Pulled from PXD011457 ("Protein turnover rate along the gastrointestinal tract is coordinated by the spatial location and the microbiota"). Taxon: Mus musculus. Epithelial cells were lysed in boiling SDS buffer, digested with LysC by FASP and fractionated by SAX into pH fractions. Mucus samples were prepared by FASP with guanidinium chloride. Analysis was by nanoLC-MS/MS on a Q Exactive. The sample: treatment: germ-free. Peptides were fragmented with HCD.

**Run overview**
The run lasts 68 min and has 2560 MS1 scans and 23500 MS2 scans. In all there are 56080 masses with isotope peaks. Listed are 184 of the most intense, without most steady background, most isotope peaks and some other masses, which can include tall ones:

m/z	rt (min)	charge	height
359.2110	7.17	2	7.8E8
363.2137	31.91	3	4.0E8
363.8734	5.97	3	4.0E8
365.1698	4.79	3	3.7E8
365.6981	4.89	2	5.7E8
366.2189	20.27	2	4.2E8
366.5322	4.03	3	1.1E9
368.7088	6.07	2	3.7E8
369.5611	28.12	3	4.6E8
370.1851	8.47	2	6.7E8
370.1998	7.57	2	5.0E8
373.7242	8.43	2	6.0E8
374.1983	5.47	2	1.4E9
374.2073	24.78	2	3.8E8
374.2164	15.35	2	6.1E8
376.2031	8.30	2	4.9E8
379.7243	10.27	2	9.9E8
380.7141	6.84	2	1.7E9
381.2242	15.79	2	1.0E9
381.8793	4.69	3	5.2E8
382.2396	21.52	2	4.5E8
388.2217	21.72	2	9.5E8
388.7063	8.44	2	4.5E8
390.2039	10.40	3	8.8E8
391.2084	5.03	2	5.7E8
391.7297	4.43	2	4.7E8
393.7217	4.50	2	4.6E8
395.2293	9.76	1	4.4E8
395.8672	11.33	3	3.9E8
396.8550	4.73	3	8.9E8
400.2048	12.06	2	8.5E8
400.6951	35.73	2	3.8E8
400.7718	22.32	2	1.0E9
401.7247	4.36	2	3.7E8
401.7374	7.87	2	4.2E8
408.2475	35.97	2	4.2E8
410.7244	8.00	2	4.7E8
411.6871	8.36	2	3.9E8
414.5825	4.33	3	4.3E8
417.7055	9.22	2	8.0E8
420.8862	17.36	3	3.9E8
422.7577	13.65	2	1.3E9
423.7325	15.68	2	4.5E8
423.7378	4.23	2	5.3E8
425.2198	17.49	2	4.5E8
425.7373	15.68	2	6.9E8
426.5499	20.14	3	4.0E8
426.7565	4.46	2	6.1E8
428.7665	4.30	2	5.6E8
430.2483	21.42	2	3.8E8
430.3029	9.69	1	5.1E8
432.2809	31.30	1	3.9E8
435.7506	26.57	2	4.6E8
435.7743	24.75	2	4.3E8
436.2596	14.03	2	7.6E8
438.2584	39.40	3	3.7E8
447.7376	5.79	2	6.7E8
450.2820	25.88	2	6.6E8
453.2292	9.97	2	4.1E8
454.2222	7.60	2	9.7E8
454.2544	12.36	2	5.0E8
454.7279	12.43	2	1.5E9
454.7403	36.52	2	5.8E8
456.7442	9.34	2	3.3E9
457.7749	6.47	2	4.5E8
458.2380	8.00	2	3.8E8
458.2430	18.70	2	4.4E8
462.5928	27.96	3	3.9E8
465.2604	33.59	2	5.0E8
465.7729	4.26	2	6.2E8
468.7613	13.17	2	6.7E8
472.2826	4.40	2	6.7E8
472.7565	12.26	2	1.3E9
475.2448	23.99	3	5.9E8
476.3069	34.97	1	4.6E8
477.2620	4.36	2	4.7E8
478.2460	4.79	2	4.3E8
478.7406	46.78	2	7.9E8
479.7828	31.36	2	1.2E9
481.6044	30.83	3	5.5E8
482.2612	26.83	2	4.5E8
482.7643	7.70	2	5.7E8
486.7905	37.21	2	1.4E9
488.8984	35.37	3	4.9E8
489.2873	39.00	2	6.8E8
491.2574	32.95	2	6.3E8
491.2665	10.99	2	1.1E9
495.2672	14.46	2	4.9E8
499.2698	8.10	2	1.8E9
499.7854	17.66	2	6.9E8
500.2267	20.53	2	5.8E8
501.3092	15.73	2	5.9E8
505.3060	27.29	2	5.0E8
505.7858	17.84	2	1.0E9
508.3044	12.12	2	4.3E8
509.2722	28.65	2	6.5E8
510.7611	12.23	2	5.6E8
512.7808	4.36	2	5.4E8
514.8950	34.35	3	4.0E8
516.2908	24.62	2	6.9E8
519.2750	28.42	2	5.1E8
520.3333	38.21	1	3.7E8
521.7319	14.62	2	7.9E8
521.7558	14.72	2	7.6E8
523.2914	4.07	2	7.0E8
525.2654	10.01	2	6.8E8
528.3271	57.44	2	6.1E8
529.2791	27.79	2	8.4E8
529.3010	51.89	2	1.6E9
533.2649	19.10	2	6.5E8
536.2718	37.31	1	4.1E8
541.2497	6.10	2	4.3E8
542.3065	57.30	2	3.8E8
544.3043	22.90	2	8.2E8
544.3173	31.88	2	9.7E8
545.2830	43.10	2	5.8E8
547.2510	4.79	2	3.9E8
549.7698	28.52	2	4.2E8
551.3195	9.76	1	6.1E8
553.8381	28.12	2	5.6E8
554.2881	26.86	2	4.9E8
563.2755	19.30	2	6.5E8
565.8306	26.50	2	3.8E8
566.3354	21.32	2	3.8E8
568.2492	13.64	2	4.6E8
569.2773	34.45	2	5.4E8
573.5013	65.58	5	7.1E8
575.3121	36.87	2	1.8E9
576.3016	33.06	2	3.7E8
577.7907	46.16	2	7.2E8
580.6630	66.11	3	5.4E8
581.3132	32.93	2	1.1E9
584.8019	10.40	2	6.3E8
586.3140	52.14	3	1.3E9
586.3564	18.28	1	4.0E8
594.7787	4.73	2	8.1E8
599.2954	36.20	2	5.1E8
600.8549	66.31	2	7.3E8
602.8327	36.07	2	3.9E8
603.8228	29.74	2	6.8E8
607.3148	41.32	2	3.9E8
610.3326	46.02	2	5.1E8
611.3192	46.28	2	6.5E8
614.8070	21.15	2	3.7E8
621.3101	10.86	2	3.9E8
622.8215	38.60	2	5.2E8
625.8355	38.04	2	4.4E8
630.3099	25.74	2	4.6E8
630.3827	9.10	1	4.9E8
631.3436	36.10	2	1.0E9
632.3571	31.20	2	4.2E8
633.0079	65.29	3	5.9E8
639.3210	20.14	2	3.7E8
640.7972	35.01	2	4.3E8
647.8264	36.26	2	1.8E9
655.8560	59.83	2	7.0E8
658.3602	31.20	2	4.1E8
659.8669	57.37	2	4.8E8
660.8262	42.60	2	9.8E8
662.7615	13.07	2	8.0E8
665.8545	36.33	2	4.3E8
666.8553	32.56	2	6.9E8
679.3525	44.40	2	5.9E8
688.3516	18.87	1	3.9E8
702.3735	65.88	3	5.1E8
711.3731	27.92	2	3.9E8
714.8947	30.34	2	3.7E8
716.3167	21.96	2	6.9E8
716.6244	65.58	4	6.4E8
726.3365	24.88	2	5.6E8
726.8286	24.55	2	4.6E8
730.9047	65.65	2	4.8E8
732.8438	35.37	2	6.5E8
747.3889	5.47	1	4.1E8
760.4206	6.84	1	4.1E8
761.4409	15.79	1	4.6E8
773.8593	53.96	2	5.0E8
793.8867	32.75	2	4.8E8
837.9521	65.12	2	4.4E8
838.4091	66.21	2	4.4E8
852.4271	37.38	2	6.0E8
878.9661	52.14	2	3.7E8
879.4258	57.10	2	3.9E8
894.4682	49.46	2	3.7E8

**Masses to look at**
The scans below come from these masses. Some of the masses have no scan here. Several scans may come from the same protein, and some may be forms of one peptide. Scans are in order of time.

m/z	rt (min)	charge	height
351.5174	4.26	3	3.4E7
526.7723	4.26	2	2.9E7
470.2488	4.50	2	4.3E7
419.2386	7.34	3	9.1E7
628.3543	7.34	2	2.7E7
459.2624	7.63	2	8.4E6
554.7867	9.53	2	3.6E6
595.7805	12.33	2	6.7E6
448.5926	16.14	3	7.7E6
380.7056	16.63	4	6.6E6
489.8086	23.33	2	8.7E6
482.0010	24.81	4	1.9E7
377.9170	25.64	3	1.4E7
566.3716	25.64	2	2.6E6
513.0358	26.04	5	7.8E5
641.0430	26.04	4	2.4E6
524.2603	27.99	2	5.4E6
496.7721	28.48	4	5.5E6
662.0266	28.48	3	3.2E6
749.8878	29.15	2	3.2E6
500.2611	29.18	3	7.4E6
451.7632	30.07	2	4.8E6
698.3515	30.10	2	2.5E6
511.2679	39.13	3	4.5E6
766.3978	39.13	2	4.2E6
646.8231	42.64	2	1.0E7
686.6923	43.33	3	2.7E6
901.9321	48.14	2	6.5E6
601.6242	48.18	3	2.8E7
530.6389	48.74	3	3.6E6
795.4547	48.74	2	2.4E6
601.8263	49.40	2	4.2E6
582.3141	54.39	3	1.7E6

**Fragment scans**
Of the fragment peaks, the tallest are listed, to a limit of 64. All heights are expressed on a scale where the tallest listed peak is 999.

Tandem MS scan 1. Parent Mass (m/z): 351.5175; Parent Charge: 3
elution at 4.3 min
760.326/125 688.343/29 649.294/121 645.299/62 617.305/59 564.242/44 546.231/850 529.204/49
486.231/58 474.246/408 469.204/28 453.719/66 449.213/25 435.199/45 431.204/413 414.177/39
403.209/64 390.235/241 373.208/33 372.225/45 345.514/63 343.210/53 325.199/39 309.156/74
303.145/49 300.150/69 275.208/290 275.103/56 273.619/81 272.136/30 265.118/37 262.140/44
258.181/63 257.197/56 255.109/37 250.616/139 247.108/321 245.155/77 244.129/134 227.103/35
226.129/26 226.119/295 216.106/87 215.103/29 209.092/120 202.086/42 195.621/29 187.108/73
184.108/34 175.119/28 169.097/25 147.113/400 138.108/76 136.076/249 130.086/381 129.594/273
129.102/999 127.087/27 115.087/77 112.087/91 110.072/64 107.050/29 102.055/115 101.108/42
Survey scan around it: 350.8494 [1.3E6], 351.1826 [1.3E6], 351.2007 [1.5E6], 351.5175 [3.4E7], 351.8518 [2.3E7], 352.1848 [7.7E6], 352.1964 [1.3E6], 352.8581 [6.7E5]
Peptide: EYRDVDKK, firm, 99%
Source protein: Adenylyl cyclase-associated protein 1 (Cap1, P40124)
Assignments: 101.108 is imm K, 102.055 is a1, 112.087 is imm R-17, 129.102 is y1-18, 129.594 is y2-17^2, 130.086 is y1-17, 136.076 is imm Y, 138.108 is y2^2, 147.113 is y1, 187.108 is y3-17^2, 195.621 is y3^2, 215.103 is DV internal, 216.106 is b3-18^2, 244.129 is DK internal, 245.155 is y4^2, 257.197 is y2-18, 258.181 is y2-17, 265.118 is a2, 272.136 is RD internal, 273.619 is b4-18^2, 275.103 is b2-18, 275.208 is y2, 345.514 is parent-18^3, 372.225 is y3-18, 373.208 is y3-17, 390.235 is y3, 431.204 is b3-18, 435.199 is YRD internal, 449.213 is b3, 453.719 is b7^2, 486.231 is RDVD internal, 546.231 is b4-18, 564.242 is b4, 645.299 is b5-18, 760.326 is b6-18

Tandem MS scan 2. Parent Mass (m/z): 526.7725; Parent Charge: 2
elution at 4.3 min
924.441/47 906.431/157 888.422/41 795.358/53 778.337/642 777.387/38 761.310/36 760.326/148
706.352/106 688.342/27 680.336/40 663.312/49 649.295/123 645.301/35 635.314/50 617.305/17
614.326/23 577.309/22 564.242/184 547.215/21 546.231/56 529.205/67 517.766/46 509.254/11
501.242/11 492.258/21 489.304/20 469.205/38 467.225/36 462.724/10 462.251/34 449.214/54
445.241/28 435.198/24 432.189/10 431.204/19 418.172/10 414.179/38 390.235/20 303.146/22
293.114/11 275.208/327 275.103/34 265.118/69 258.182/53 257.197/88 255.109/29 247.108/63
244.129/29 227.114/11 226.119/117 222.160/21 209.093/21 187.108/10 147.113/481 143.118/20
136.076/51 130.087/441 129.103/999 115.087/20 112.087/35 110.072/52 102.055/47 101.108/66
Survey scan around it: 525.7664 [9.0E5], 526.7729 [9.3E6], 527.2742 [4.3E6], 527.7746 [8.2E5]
Same neutral mass as scan 1, in a different charge state and at about the same time. Recurring here: scan 1's b3, b4, y1, y2 and y3.
Peptide: EYRDVDKK, firm, 99%
Source protein: Adenylyl cyclase-associated protein 1 (Cap1, P40124)
Assignments: 101.108 is imm K, 102.055 is a1, 112.087 is imm R-17, 129.103 is y1-18, 130.087 is y1-17, 136.076 is imm Y, 147.113 is y1, 244.129 is DK internal, 257.197 is y2-18, 258.182 is y2-17, 265.118 is a2, 275.103 is b2-18, 275.208 is y2, 293.114 is b2, 390.235 is y3, 431.204 is b3-18, 432.189 is b3-17, 435.198 is YRD internal, 449.214 is b3, 462.251 is y7^2, 489.304 is y4, 517.766 is parent-18^2, 546.231 is b4-18, 547.215 is b4-17, 564.242 is b4, 635.314 is a5, 645.301 is b5-18, 663.312 is b5, 760.326 is b6-18, 761.310 is b6-17, 778.337 is b6, 888.422 is b7-18, 906.431 is b7

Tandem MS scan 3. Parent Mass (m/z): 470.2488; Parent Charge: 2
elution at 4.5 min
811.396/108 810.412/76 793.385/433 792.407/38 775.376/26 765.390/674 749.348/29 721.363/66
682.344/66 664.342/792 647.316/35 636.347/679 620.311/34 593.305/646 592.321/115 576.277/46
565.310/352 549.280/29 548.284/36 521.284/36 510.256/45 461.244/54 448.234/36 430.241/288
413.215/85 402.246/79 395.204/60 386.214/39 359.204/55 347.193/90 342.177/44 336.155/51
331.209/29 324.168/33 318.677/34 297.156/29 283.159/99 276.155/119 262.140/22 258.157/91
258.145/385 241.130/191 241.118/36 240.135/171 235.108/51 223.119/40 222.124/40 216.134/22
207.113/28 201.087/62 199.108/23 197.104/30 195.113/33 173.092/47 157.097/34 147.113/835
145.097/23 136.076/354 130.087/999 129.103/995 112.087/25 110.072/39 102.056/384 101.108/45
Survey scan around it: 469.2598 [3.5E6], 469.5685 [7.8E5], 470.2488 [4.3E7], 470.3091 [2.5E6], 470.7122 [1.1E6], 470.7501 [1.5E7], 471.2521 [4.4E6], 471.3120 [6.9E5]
Peptide: TRTAYAEK, firm, 99%
Source protein: Glycerol-3-phosphate phosphatase (Pgp, Q8CHP8)
Assignments: 101.108 is imm K, 102.056 is imm E, 112.087 is imm R-17, 129.103 is y1-18, 130.087 is y1-17, 136.076 is imm Y, 145.097 is TA-28 internal, 147.113 is y1, 173.092 is TA internal, 201.087 is AE internal, 207.113 is b4-17^2, 235.108 is AY internal, 241.130 is b2-17, 258.145 is y2-18, 258.157 is b2, 276.155 is y2, 297.156 is b5^2, 331.209 is a3, 336.155 is TAY internal, 342.177 is b3-17, 347.193 is y3, 359.204 is b3, 402.246 is a4, 413.215 is b4-17, 430.241 is b4, 461.244 is parent-18^2, 510.256 is y4, 565.310 is a5, 576.277 is b5-17, 593.305 is b5, 636.347 is a6, 647.316 is b6-17, 664.342 is b6, 682.344 is y6, 765.390 is a7, 775.376 is b7-18, 793.385 is b7

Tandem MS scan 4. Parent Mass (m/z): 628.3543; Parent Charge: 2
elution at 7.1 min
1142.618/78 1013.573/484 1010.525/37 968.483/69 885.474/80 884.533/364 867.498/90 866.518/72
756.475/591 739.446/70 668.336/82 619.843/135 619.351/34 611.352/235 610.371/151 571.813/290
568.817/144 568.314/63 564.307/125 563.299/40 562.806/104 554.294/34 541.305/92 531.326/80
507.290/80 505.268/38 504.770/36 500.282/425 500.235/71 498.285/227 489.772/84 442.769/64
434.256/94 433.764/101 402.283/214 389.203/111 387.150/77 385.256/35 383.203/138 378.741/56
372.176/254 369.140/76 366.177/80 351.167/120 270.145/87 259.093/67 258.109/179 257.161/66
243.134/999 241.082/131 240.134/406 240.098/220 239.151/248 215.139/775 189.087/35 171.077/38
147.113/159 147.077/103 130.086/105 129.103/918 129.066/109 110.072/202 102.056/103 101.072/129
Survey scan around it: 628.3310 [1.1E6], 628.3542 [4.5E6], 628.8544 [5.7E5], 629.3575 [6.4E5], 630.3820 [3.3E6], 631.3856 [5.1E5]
Peptide: LEEQKPERVK, firm, 99%
Source protein: Translationally-controlled tumor protein (Tpt1, P63028)
Assignments: 101.072 is imm Q, 102.056 is imm E, 129.103 is y1-18, 130.086 is y1-17, 147.113 is y1, 215.139 is a2, 240.098 is EQ-18 internal, 241.082 is EE-18 internal, 243.134 is b2, 257.161 is QK internal, 258.109 is EQ internal, 259.093 is EE internal, 369.140 is EEQ-18 internal, 372.176 is b3, 378.741 is y6^2, 383.203 is PER internal, 385.256 is y3-17, 387.150 is EEQ internal, 402.283 is y3, 433.764 is y7-18^2, 434.256 is y7-17^2, 442.769 is y7^2, 498.285 is y8-18^2, 500.235 is b4, 507.290 is y8^2, 531.326 is y4, 562.806 is y9-18^2, 563.299 is y9-17^2, 571.813 is y9^2, 610.371 is y5-18, 611.352 is y5-17, 619.351 is parent-18^2, 619.843 is parent-17^2, 739.446 is y6-17, 756.475 is y6, 866.518 is y7-18, 867.498 is y7-17, 884.533 is y7, 1010.525 is b8, 1013.573 is y8, 1142.618 is y9

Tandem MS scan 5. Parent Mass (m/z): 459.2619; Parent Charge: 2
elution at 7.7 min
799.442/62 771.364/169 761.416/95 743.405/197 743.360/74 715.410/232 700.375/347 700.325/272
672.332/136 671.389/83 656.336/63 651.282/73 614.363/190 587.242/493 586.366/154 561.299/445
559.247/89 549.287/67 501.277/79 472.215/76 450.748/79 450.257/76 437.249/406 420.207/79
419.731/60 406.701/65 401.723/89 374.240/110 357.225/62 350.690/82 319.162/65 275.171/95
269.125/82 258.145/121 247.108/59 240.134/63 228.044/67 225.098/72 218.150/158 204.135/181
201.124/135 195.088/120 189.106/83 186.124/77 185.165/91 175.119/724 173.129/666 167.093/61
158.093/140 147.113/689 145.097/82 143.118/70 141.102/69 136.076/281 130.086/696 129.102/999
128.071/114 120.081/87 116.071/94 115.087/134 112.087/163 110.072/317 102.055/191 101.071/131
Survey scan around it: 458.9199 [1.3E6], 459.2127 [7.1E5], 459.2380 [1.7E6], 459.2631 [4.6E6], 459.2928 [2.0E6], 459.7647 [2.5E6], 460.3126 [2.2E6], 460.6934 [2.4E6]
Peptide: TVRGSLER, good, 95%
Source protein: Caveolae-associated protein 1 (Cavin1, O54724)
Assignments: 102.055 is imm E, 112.087 is imm R-17, 158.093 is y1-17, 173.129 is a2, 175.119 is y1, 201.124 is b2, 240.134 is GSL-18 internal, 258.145 is GSL internal, 350.690 is y6-17^2, 357.225 is b3, 450.257 is parent-18^2, 450.748 is parent-17^2, 501.277 is b5, 561.299 is y5, 586.366 is a6, 614.363 is b6, 700.375 is y6-17, 715.410 is a7, 743.405 is b7, 799.442 is y7-17

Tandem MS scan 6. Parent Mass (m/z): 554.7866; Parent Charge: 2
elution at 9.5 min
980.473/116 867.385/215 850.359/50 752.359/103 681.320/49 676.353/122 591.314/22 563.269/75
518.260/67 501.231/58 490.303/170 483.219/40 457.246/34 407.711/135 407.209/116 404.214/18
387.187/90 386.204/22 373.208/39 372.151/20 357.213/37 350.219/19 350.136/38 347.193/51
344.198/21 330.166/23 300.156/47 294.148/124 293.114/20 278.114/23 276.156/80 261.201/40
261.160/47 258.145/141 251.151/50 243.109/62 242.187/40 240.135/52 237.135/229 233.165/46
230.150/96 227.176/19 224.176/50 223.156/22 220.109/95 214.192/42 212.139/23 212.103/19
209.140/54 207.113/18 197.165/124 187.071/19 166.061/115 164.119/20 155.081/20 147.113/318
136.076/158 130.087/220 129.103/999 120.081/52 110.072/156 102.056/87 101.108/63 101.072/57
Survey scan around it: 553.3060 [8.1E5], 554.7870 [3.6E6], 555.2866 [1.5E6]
Peptide: KLDAYNQEK, firm, 99%
Source protein: Farnesyl pyrophosphate synthase (Fdps, Q920E5)
Assignments: 101.072 is imm Q, 101.108 is a1, 102.056 is imm E, 129.103 is y1-18, 130.087 is y1-17, 136.076 is imm Y, 147.113 is y1, 214.192 is a2, 224.176 is b2-18, 242.187 is b2, 258.145 is y2-18, 276.156 is y2, 300.156 is LDA internal, 350.136 is DAY internal, 357.213 is b3, 372.151 is NQE internal, 386.204 is y3-18, 387.187 is y3-17, 404.214 is y3, 501.231 is y4-17, 518.260 is y4, 591.314 is b5, 681.320 is y5, 752.359 is y6, 850.359 is y7-17, 867.385 is y7, 980.473 is y8

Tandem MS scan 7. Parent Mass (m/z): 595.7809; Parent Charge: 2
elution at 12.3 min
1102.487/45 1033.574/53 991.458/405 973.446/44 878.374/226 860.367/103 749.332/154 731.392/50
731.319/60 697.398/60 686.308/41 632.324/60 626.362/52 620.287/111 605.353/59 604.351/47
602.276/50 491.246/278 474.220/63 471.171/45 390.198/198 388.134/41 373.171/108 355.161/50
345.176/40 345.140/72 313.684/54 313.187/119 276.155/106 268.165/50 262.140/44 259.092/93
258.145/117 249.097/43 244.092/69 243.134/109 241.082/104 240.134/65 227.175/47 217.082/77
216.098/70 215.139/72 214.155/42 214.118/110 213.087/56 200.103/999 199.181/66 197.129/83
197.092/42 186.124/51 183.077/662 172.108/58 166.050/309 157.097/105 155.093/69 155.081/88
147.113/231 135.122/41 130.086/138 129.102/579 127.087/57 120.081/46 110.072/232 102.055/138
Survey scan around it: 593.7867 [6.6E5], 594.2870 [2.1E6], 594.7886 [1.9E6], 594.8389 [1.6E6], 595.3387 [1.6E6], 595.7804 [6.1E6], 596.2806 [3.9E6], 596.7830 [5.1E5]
Peptide: AQLEEETNEK, firm, 99%
Source protein: Cystatin-A (Csta, P56567)
Assignments: 102.055 is imm E, 129.102 is y1-18, 130.086 is y1-17, 147.113 is y1, 172.108 is a2, 183.077 is b2-17, 200.103 is b2, 215.139 is LE-28 internal, 216.098 is TN internal, 241.082 is EE-18 internal, 243.134 is LE internal, 244.092 is NE internal, 258.145 is y2-18, 259.092 is EE internal, 276.155 is y2, 313.187 is b3, 345.140 is ETN internal, 373.171 is y3-17, 388.134 is EEE internal, 390.198 is y3, 474.220 is y4-17, 491.246 is y4, 602.276 is y5-18, 620.287 is y5, 731.319 is y6-18, 749.332 is y6, 860.367 is y7-18, 878.374 is y7, 973.446 is y8-18, 991.458 is y8, 1102.487 is y9-17

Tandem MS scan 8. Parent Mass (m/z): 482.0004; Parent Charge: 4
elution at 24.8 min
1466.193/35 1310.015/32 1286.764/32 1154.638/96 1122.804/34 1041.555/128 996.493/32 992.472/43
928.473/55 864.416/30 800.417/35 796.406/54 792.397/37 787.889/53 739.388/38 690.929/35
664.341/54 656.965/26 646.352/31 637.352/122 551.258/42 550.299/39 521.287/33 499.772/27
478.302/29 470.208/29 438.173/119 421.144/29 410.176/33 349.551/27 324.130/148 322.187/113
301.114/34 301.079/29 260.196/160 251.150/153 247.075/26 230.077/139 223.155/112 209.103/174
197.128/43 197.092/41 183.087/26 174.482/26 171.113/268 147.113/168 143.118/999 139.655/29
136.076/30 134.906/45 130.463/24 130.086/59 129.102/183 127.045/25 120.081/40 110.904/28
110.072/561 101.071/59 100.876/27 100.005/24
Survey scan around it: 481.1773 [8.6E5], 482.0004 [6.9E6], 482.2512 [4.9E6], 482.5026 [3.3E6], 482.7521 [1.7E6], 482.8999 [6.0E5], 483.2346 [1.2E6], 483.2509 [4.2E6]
Peptide: unassigned

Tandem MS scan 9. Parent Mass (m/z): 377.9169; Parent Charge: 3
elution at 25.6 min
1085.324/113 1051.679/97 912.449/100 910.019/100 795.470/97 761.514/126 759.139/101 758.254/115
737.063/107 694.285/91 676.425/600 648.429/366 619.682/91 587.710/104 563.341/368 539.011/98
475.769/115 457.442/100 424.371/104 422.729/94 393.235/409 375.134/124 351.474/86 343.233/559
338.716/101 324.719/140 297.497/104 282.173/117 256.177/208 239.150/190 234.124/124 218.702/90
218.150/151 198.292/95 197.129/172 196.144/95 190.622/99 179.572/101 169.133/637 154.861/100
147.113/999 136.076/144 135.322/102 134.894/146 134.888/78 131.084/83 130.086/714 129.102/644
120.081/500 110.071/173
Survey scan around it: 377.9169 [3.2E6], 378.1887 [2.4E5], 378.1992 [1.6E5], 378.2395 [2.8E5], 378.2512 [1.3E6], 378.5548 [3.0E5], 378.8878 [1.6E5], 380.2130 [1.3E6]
Peptide: VRHIGLIPVK, firm, 99%
Source protein: Harmonin (Ush1c, Q9ES64)
Assignments: 110.071 is imm H, 120.081 is b2-17^2, 129.102 is y1-18, 130.086 is y1-17, 147.113 is y1, 169.133 is PV-28 internal, 197.129 is PV internal, 239.150 is b2-17, 256.177 is b2, 282.173 is b5^2, 338.716 is b6^2, 343.233 is y3, 393.235 is b3, 563.341 is b5, 648.429 is a6, 676.425 is b6

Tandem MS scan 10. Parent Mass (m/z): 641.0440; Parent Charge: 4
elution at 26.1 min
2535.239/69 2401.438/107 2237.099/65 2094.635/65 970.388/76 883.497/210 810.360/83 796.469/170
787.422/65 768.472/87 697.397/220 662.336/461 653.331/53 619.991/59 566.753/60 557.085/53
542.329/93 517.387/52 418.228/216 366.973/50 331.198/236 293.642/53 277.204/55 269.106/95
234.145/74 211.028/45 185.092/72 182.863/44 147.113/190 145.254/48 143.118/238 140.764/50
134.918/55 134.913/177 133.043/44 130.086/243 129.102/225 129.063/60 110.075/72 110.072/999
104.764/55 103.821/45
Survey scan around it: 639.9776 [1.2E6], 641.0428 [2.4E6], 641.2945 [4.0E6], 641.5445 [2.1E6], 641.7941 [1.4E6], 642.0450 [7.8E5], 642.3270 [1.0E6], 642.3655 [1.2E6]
Peptide: AVGRLEAVSHTSDMHC[Carbamidomethyl]GYGDSPSK, good, 90%
Source protein: Adenylyl cyclase-associated protein 1 (Cap1, P40124)
Assignments: 110.072 is imm H, 129.102 is y1-18, 130.086 is y1-17, 133.043 is imm C(cam), 143.118 is a2, 147.113 is y1, 185.092 is SP internal, 234.145 is y2, 269.106 is MH internal, 331.198 is y3, 418.228 is y4, 653.331 is b13-18^2, 662.336 is b13^2, 697.397 is b7, 768.472 is a8, 796.469 is b8, 810.360 is y8, 883.497 is b9, 970.388 is y9

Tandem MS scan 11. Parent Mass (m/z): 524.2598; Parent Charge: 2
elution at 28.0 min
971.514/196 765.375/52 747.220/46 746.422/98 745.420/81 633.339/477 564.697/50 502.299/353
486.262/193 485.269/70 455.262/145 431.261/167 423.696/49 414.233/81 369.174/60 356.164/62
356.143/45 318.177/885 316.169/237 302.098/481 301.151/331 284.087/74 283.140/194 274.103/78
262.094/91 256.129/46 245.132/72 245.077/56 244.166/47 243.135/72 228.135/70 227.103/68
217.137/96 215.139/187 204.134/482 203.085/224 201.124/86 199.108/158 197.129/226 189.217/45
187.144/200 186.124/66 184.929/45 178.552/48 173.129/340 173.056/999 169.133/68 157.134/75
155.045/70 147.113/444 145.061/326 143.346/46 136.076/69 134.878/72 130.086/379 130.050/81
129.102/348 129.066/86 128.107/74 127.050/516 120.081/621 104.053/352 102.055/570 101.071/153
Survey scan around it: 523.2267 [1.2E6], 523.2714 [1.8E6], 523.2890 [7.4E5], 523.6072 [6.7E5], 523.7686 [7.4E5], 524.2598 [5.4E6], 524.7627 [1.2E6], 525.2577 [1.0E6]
Peptide: GDEIMAINGK, firm, 99%
Source protein: Harmonin (Ush1c, Q9ES64)
Assignments: 102.055 is imm E, 104.053 is imm M, 129.102 is y1-18, 130.086 is y1-17, 145.061 is a2, 147.113 is y1, 155.045 is b2-18, 173.056 is b2, 186.124 is y2-18, 203.085 is MA internal, 204.134 is y2, 215.139 is EI-28 internal, 217.137 is IM-28 internal, 228.135 is IN internal, 243.135 is EI internal, 245.077 is DE internal, 245.132 is IM internal, 274.103 is a3, 284.087 is b3-18, 301.151 is y3-17, 302.098 is b3, 316.169 is IMA internal, 318.177 is y3, 414.233 is y4-17, 431.261 is y4, 485.269 is y5-17, 502.299 is y5, 633.339 is y6, 746.422 is y7

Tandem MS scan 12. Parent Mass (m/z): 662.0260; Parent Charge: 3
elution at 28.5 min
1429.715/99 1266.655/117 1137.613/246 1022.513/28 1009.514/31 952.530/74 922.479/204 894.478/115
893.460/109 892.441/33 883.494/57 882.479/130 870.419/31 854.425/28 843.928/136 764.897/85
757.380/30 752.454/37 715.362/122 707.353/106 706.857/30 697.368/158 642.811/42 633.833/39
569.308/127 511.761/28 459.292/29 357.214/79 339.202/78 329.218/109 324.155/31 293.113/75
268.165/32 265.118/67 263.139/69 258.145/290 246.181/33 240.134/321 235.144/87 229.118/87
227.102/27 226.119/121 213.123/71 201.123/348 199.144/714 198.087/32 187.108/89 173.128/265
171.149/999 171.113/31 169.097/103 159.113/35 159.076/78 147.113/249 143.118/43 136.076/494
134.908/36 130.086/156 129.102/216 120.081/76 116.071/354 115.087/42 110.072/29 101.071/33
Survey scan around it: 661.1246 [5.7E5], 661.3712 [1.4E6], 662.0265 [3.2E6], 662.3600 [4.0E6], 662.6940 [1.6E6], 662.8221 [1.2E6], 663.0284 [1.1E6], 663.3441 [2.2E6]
Peptide: VVVSAVYEGGAAERHGGVVK, firm, 99%
Source protein: Harmonin (Ush1c, Q9ES64)
Assignments: 110.072 is imm H, 129.102 is y1-18, 130.086 is y1-17, 136.076 is imm Y, 143.118 is AV-28 internal, 147.113 is y1, 159.076 is SA internal, 159.113 is VS-28 internal, 169.097 is VS-18 internal, 171.113 is AV internal, 171.149 is a2, 173.128 is y3^2, 187.108 is VS internal, 199.144 is b2, 235.144 is VY-28 internal, 240.134 is VSA-18 internal, 246.181 is y2, 258.145 is VSA internal, 263.139 is VY internal, 265.118 is YE-28 internal, 293.113 is YE internal, 357.214 is VVSA internal, 459.292 is y5, 569.308 is y12^2, 633.833 is y13^2, 715.362 is y14^2, 752.454 is y7, 764.897 is y15^2, 843.928 is y17^2, 893.460 is y18^2, 952.530 is y9, 1137.613 is y12, 1266.655 is y13, 1429.715 is y14

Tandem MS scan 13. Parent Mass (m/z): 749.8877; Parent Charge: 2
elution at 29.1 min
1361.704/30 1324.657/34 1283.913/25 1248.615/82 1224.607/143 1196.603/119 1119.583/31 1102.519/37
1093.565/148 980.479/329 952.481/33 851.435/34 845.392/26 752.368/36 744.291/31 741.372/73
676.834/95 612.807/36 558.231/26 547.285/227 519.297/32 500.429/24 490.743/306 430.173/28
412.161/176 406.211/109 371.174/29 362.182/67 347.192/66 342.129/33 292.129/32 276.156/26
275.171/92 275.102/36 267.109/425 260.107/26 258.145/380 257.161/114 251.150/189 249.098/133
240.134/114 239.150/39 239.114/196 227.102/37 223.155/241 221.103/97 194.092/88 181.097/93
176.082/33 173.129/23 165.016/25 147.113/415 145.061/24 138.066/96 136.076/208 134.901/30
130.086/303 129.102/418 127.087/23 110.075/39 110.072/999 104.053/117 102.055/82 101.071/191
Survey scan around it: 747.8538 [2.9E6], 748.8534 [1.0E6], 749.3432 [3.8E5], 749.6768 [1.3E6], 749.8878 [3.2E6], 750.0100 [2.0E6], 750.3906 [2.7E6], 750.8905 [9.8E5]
Peptide: HLESRVEEIMQK, firm, 98%
Source protein: Protein phosphatase 1B (Ppm1b, P36993)
Assignments: 101.071 is imm Q, 102.055 is imm E, 104.053 is imm M, 110.072 is imm H, 129.102 is y1-18, 130.086 is y1-17, 147.113 is y1, 223.155 is a2, 251.150 is b2, 257.161 is y2-18, 258.145 is y2-17, 260.107 is MQ internal, 275.171 is y2, 362.182 is b3-18, 406.211 is y3, 490.743 is b8^2, 519.297 is y4, 547.285 is b9^2, 612.807 is b10^2, 676.834 is b11^2, 741.372 is parent-17^2, 851.435 is b7, 952.481 is a8, 980.479 is b8, 1093.565 is b9, 1119.583 is y9, 1196.603 is a10, 1224.607 is b10, 1248.615 is y10, 1361.704 is y11

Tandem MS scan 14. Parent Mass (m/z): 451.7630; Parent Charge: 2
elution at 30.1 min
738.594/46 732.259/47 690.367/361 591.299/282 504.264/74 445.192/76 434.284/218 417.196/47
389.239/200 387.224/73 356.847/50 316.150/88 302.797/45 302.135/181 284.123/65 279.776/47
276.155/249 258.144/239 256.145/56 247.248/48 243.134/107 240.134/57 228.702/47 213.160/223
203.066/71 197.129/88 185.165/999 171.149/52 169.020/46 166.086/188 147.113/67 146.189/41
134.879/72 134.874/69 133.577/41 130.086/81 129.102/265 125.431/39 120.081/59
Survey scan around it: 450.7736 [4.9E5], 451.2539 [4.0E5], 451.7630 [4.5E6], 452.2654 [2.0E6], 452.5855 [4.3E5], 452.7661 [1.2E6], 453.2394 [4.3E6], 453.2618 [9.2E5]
Peptide: LVVSDLEK, firm, 99%
Source protein: Sucrase-isomaltase, intestinal (Mgam2-ps, A0A571BDS5)
Assignments: 129.102 is y1-18, 130.086 is y1-17, 147.113 is y1, 185.165 is a2, 203.066 is SD internal, 213.160 is b2, 243.134 is LE internal, 258.144 is y2-18, 276.155 is y2, 284.123 is VSD-18 internal, 302.135 is VSD internal, 316.150 is SDL internal, 389.239 is y3, 445.192 is SDLE internal, 504.264 is y4, 591.299 is y5, 690.367 is y6

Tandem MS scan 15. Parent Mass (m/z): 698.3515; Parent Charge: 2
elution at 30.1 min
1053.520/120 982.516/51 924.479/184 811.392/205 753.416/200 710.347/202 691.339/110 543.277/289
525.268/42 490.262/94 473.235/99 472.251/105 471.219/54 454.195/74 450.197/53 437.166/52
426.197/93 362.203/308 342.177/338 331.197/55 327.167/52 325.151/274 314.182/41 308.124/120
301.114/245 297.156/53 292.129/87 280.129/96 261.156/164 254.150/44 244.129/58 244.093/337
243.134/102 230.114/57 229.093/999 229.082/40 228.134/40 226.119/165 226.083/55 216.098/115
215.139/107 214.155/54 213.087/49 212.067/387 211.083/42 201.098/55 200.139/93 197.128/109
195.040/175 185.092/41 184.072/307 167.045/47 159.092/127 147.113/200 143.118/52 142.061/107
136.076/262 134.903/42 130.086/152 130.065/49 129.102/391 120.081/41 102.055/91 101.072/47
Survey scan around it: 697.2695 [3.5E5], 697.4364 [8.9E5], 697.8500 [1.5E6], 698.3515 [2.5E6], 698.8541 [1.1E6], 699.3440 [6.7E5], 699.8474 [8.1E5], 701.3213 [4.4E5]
Peptide: NNLELTGYQTNK via the M+1 peak, firm, 99%
Source protein: Cystatin-A (Csta, P56567)
Assignments: 101.072 is imm Q, 102.055 is imm E, 129.102 is y1-18, 130.086 is y1-17, 136.076 is imm Y, 147.113 is y1, 197.128 is LT-18 internal, 200.139 is NL-28 internal, 201.098 is a2, 211.083 is b2-18, 212.067 is b2-17, 215.139 is LT internal, 216.098 is TN internal, 228.134 is NL internal, 229.093 is b2, 230.114 is QT internal, 243.134 is LE internal, 244.129 is y2-17, 261.156 is y2, 292.129 is YQ internal, 314.182 is a3, 325.151 is b3-17, 342.177 is b3, 362.203 is y3, 450.197 is TGYQ internal, 454.195 is b4-17, 471.219 is b4, 472.251 is y4-18, 473.235 is y4-17, 490.262 is y4, 710.347 is y6, 811.392 is y7, 924.479 is y8, 1053.520 is y9

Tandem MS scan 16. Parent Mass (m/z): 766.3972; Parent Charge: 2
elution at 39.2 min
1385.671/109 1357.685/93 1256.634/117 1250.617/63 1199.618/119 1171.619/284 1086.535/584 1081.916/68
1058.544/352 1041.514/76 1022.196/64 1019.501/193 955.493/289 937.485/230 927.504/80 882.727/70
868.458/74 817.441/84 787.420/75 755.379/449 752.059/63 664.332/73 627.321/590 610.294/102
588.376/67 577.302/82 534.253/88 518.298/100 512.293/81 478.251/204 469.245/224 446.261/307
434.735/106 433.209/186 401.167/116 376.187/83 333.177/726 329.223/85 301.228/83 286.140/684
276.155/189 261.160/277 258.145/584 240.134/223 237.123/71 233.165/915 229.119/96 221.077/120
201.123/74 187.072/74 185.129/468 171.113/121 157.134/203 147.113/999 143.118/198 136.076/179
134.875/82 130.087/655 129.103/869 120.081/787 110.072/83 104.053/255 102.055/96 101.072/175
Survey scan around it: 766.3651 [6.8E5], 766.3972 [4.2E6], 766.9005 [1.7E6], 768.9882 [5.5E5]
Peptide: RGLNADQLSMLGEK, firm, 99%
Source protein: Signal transducer and activator of transcription 1 (Stat1, P42225)
Assignments: 101.072 is imm Q, 102.055 is imm E, 104.053 is imm M, 129.103 is y1-18, 130.087 is y1-17, 143.118 is GL-28 internal, 147.113 is y1, 171.113 is GL internal, 187.072 is AD internal, 201.123 is LS internal, 258.145 is y2-18, 276.155 is y2, 333.177 is y3, 434.735 is b8^2, 446.261 is y4, 469.245 is b9-18^2, 478.251 is b9^2, 512.293 is b5, 577.302 is y5, 610.294 is b6-17, 627.321 is b6, 664.332 is y6, 755.379 is b7, 868.458 is b8, 927.504 is a9, 937.485 is b9-18, 955.493 is b9, 1058.544 is a10, 1086.535 is b10, 1171.619 is a11, 1199.618 is b11, 1256.634 is b12, 1357.685 is y13-18

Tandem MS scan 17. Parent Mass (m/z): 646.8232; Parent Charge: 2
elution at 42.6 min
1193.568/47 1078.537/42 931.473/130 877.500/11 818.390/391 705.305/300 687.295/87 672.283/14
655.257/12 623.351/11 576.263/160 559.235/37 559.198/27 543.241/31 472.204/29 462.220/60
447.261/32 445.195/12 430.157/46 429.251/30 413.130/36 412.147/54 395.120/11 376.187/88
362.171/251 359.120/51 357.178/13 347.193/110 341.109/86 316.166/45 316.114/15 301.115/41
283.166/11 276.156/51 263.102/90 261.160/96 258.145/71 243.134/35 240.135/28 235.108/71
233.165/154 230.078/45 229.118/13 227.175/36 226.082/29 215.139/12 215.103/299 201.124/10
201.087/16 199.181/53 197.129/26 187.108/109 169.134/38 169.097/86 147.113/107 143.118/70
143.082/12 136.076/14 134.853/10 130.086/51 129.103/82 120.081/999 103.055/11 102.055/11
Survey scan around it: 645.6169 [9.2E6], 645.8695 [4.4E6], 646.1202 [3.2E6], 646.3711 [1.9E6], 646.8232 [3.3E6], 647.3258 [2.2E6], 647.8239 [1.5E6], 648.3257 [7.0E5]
Peptide: VDFLIENDAEK, firm, 99%
Source protein: Harmonin (Ush1c, Q9ES64)
Assignments: 102.055 is imm E, 120.081 is imm F, 129.103 is y1-18, 130.086 is y1-17, 147.113 is y1, 187.108 is a2, 199.181 is LI-28 internal, 201.087 is AE internal, 215.103 is b2, 215.139 is IE-28 internal, 227.175 is LI internal, 230.078 is ND internal, 233.165 is FL-28 internal, 235.108 is DF-28 internal, 243.134 is IE internal, 258.145 is y2-18, 261.160 is FL internal, 263.102 is DF internal, 276.156 is y2, 301.115 is NDA internal, 316.114 is DAE internal, 341.109 is END-18 internal, 347.193 is y3, 357.178 is IEN internal, 359.120 is END internal, 362.171 is b3, 376.187 is DFL internal, 430.157 is ENDA internal, 445.195 is y4-17, 462.220 is y4, 472.204 is IEND internal, 559.235 is y5-17, 576.263 is y5, 687.295 is y6-18, 705.305 is y6, 818.390 is y7, 931.473 is y8, 1078.537 is y9, 1193.568 is y10

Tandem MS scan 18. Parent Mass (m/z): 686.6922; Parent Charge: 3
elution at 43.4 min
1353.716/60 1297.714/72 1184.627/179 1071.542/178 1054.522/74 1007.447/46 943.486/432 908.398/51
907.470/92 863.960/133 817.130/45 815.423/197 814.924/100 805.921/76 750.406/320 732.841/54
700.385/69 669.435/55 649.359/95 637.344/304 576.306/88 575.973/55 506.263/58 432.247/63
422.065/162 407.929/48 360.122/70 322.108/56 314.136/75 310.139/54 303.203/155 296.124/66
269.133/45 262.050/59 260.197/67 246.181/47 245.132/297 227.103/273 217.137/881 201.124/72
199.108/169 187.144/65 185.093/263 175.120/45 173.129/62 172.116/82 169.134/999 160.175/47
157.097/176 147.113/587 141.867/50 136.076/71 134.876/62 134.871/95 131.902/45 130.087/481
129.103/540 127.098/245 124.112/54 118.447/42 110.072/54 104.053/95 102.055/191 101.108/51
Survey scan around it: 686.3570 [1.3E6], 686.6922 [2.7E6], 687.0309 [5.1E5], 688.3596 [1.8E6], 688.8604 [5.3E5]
Peptide: LMSPETTLLQPREEEGVK via the M+1 peak, firm, 99%
Source protein: DEP domain-containing mTOR-interacting protein (Deptor, Q570Y9)
Assignments: 101.108 is imm K, 102.055 is imm E, 104.053 is imm M, 129.103 is y1-18, 130.087 is y1-17, 147.113 is y1, 157.097 is GV internal, 185.093 is SP internal, 199.108 is PE-28 internal, 217.137 is a2, 227.103 is PE internal, 245.132 is b2, 246.181 is y2, 296.124 is SPE-18 internal, 303.203 is y3, 314.136 is SPE internal, 432.247 is y4, 575.973 is y15^3, 576.306 is y15^3 iso1, 649.359 is y11^2, 750.406 is y13^2, 805.921 is y14-18^2, 814.924 is y14^2, 815.423 is y14^2 iso1, 943.486 is y8, 1054.522 is y9-17, 1071.542 is y9, 1184.627 is y10, 1297.714 is y11

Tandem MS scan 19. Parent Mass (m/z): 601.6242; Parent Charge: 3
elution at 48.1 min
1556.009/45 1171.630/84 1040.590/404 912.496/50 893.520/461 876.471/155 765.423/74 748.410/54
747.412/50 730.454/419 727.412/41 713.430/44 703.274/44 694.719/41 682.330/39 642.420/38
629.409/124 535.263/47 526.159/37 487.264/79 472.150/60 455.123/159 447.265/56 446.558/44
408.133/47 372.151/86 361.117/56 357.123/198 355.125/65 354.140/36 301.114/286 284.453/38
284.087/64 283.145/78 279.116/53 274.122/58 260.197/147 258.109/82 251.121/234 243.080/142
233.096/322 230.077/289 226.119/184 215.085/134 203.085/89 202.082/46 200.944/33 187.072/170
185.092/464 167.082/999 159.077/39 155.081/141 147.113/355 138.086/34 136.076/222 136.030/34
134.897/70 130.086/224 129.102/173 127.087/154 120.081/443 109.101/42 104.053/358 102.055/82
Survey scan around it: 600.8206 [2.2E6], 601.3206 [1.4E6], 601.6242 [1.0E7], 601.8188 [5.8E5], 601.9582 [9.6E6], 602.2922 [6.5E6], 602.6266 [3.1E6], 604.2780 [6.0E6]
Peptide: EMNDAAMFYTNRVLK, firm, 99%
Source protein: Adenylyl cyclase-associated protein 1 (Cap1, P40124)
Assignments: 102.055 is a1, 104.053 is imm M, 120.081 is imm F, 129.102 is y1-18, 130.086 is y1-17, 136.076 is imm Y, 147.113 is y1, 159.077 is DA-28 internal, 187.072 is DA internal, 202.082 is ND-28 internal, 203.085 is AM internal, 230.077 is ND internal, 233.096 is a2, 243.080 is b2-18, 251.121 is MF-28 internal, 258.109 is DAA internal, 260.197 is y2, 274.122 is AAM internal, 279.116 is MF internal, 301.114 is NDA internal, 357.123 is b3-18, 361.117 is MND internal, 372.151 is NDAA internal, 447.265 is y7^2, 472.150 is b4-18, 535.263 is YTNR internal, 629.409 is y5, 713.430 is y6-17, 730.454 is y6, 893.520 is y7, 1040.590 is y8, 1171.630 is y9

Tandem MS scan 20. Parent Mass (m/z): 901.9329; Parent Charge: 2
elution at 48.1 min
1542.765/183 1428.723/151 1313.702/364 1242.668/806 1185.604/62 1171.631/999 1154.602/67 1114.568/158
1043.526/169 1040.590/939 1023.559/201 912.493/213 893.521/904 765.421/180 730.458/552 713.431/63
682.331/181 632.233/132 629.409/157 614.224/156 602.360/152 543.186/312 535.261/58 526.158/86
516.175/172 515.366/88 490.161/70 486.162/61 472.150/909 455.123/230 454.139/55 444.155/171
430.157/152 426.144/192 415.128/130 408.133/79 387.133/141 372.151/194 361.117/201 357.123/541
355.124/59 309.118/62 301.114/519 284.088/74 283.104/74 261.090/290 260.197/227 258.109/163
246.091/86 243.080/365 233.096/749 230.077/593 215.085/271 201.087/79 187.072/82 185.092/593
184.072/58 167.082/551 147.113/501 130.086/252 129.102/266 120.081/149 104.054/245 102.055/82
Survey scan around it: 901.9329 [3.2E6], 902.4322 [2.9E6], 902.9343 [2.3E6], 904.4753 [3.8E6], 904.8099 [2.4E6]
The same neutral mass as scan 19, at another charge and at about the same time. Recurring here: that scan's y1, y2, y5, y6, y7, y8 and y9.
Peptide: EMNDAAMFYTNRVLK, firm, 99%
Source protein: Adenylyl cyclase-associated protein 1 (Cap1, P40124)
Assignments: 102.055 is a1, 104.054 is imm M, 120.081 is imm F, 129.102 is y1-18, 130.086 is y1-17, 147.113 is y1, 187.072 is DA internal, 230.077 is ND internal, 233.096 is a2, 243.080 is b2-18, 246.091 is MN internal, 258.109 is DAA internal, 260.197 is y2, 261.090 is b2, 301.114 is NDA internal, 357.123 is b3-18, 361.117 is MND internal, 372.151 is NDAA internal, 472.150 is b4-18, 490.161 is b4, 515.366 is y4, 535.261 is YTNR internal, 543.186 is b5-18, 614.224 is b6-18, 629.409 is y5, 632.233 is b6, 713.431 is y6-17, 730.458 is y6, 893.521 is y7, 1023.559 is y8-17, 1040.590 is y8, 1154.602 is y9-17, 1171.631 is y9, 1242.668 is y10, 1313.702 is y11, 1428.723 is y12, 1542.765 is y13

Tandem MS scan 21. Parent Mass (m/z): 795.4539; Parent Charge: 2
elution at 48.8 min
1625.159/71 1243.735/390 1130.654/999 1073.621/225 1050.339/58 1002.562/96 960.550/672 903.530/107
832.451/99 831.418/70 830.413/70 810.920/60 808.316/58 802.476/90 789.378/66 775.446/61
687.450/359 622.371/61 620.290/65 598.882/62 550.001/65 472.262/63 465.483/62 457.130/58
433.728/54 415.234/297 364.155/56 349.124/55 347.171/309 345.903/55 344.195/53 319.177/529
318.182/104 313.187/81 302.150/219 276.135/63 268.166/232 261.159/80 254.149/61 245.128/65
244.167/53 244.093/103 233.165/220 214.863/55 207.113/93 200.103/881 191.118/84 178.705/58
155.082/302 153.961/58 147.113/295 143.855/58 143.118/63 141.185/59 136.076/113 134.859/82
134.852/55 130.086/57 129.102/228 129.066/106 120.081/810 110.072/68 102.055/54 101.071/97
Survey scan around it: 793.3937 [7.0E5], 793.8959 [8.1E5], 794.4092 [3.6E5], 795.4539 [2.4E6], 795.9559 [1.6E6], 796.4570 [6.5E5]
Peptide: GAAFLGLGTDSVRVVK, firm, 99%
Source protein: Cysteine sulfinic acid decarboxylase (Csad, Q9DBE0)
Assignments: 101.071 is a2, 120.081 is imm F, 129.066 is b2, 129.102 is y1-18, 130.086 is y1-17, 147.113 is y1, 200.103 is b3, 233.165 is FL-28 internal, 261.159 is FL internal, 318.182 is FLG internal, 319.177 is a4, 347.171 is b4, 472.262 is y9-17^2, 622.371 is y12^2, 687.450 is y6, 802.476 is y7, 903.530 is y8, 960.550 is y9, 1073.621 is y10, 1130.654 is y11, 1243.735 is y12

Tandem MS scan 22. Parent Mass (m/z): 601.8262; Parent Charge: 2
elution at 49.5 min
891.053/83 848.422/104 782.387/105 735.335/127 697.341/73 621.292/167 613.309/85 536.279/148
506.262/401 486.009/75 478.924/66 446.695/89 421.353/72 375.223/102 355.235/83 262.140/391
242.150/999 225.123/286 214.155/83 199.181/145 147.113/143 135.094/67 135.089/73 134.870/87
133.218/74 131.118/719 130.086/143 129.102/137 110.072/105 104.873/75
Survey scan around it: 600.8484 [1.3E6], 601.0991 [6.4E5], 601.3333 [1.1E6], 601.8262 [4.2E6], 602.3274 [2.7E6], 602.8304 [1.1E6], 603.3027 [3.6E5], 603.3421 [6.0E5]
Peptide: LQLIEELC[Carbamidomethyl]GK, good, 90%
Source protein: Nesprin-1 (Syne1, Q6ZWR6)
Assignments: 129.102 is y1-18, 130.086 is y1-17, 147.113 is y1, 214.155 is a2, 225.123 is b2-17, 242.150 is b2, 355.235 is b3, 536.279 is y9-18^2, 735.335 is y6, 848.422 is y7

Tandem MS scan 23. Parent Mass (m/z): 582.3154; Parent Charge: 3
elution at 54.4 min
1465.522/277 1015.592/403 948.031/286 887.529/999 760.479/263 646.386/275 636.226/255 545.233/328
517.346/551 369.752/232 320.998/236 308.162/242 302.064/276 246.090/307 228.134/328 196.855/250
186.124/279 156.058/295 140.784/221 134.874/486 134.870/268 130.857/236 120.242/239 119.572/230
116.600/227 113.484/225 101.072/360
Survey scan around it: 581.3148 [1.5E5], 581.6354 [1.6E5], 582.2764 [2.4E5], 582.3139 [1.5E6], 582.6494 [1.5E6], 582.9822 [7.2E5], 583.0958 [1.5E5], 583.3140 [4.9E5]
Peptide: EELNMIQGALELRTK, good, 90%
Source protein: Metal transporter CNNM4 (Cnnm4, Q69ZF7)
Assignments: 101.072 is imm Q, 517.346 is y4, 646.386 is y5, 887.529 is y8, 1015.592 is y9

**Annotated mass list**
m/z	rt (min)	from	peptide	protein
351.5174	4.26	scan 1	EYRDVDKK	Cap1
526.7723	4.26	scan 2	EYRDVDKK	Cap1
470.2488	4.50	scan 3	TRTAYAEK	Pgp
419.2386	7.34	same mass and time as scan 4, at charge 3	LEEQKPERVK	Tpt1
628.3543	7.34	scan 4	LEEQKPERVK	Tpt1
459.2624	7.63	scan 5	TVRGSLER	Cavin1
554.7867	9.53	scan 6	KLDAYNQEK	Fdps
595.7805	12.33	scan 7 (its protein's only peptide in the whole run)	AQLEEETNEK	Csta (rests on one peptide)
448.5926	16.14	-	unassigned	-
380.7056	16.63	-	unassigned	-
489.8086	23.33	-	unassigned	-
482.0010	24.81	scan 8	unassigned	-
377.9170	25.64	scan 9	VRHIGLIPVK	Ush1c
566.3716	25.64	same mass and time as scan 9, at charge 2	VRHIGLIPVK	Ush1c
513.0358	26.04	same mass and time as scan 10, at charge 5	AVGRLEAVSHTSDMHC[Carbamidomethyl]GYGDSPSK	Cap1
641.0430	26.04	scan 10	AVGRLEAVSHTSDMHC[Carbamidomethyl]GYGDSPSK	Cap1
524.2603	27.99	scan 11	GDEIMAINGK	Ush1c
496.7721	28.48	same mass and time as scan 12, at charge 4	VVVSAVYEGGAAERHGGVVK	Ush1c
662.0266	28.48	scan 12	VVVSAVYEGGAAERHGGVVK	Ush1c
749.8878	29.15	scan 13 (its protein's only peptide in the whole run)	HLESRVEEIMQK	Ppm1b (rests on one peptide)
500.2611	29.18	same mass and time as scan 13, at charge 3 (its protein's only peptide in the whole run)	HLESRVEEIMQK	Ppm1b (rests on one peptide)
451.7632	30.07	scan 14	LVVSDLEK	Mgam2-ps
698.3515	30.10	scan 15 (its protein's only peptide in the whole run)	NNLELTGYQTNK via the M+1 peak	Csta (rests on one peptide)
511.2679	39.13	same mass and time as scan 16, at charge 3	RGLNADQLSMLGEK	Stat1
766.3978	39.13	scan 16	RGLNADQLSMLGEK	Stat1
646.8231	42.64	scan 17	VDFLIENDAEK	Ush1c
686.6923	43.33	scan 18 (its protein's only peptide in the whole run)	LMSPETTLLQPREEEGVK via the M+1 peak	Deptor (rests on one peptide)
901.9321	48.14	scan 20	EMNDAAMFYTNRVLK	Cap1
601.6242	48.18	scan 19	EMNDAAMFYTNRVLK	Cap1
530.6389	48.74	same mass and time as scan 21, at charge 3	GAAFLGLGTDSVRVVK	Csad
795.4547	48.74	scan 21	GAAFLGLGTDSVRVVK	Csad
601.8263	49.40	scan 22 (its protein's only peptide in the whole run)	LQLIEELC[Carbamidomethyl]GK	Syne1 (rests on one peptide)
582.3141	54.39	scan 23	EELNMIQGALELRTK	Cnnm4

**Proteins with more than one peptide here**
- Scans 1, 2, 10, 19 and 20: 3 peptides of Adenylyl cyclase-associated protein 1 (Cap1, P40124). These scans cover residues 14-37 and 155-177 of its 474 residues.
- Scans 7 and 15: 2 peptides of Cystatin-A (Csta, P56567). These scans cover residues 25-34 and 77-88 of its 97 residues.
- Scans 9, 11, 12 and 17: 4 peptides of Harmonin (Ush1c, Q9ES64). These scans cover residues 13-23, 164-173 and 779-808 of its 910 residues.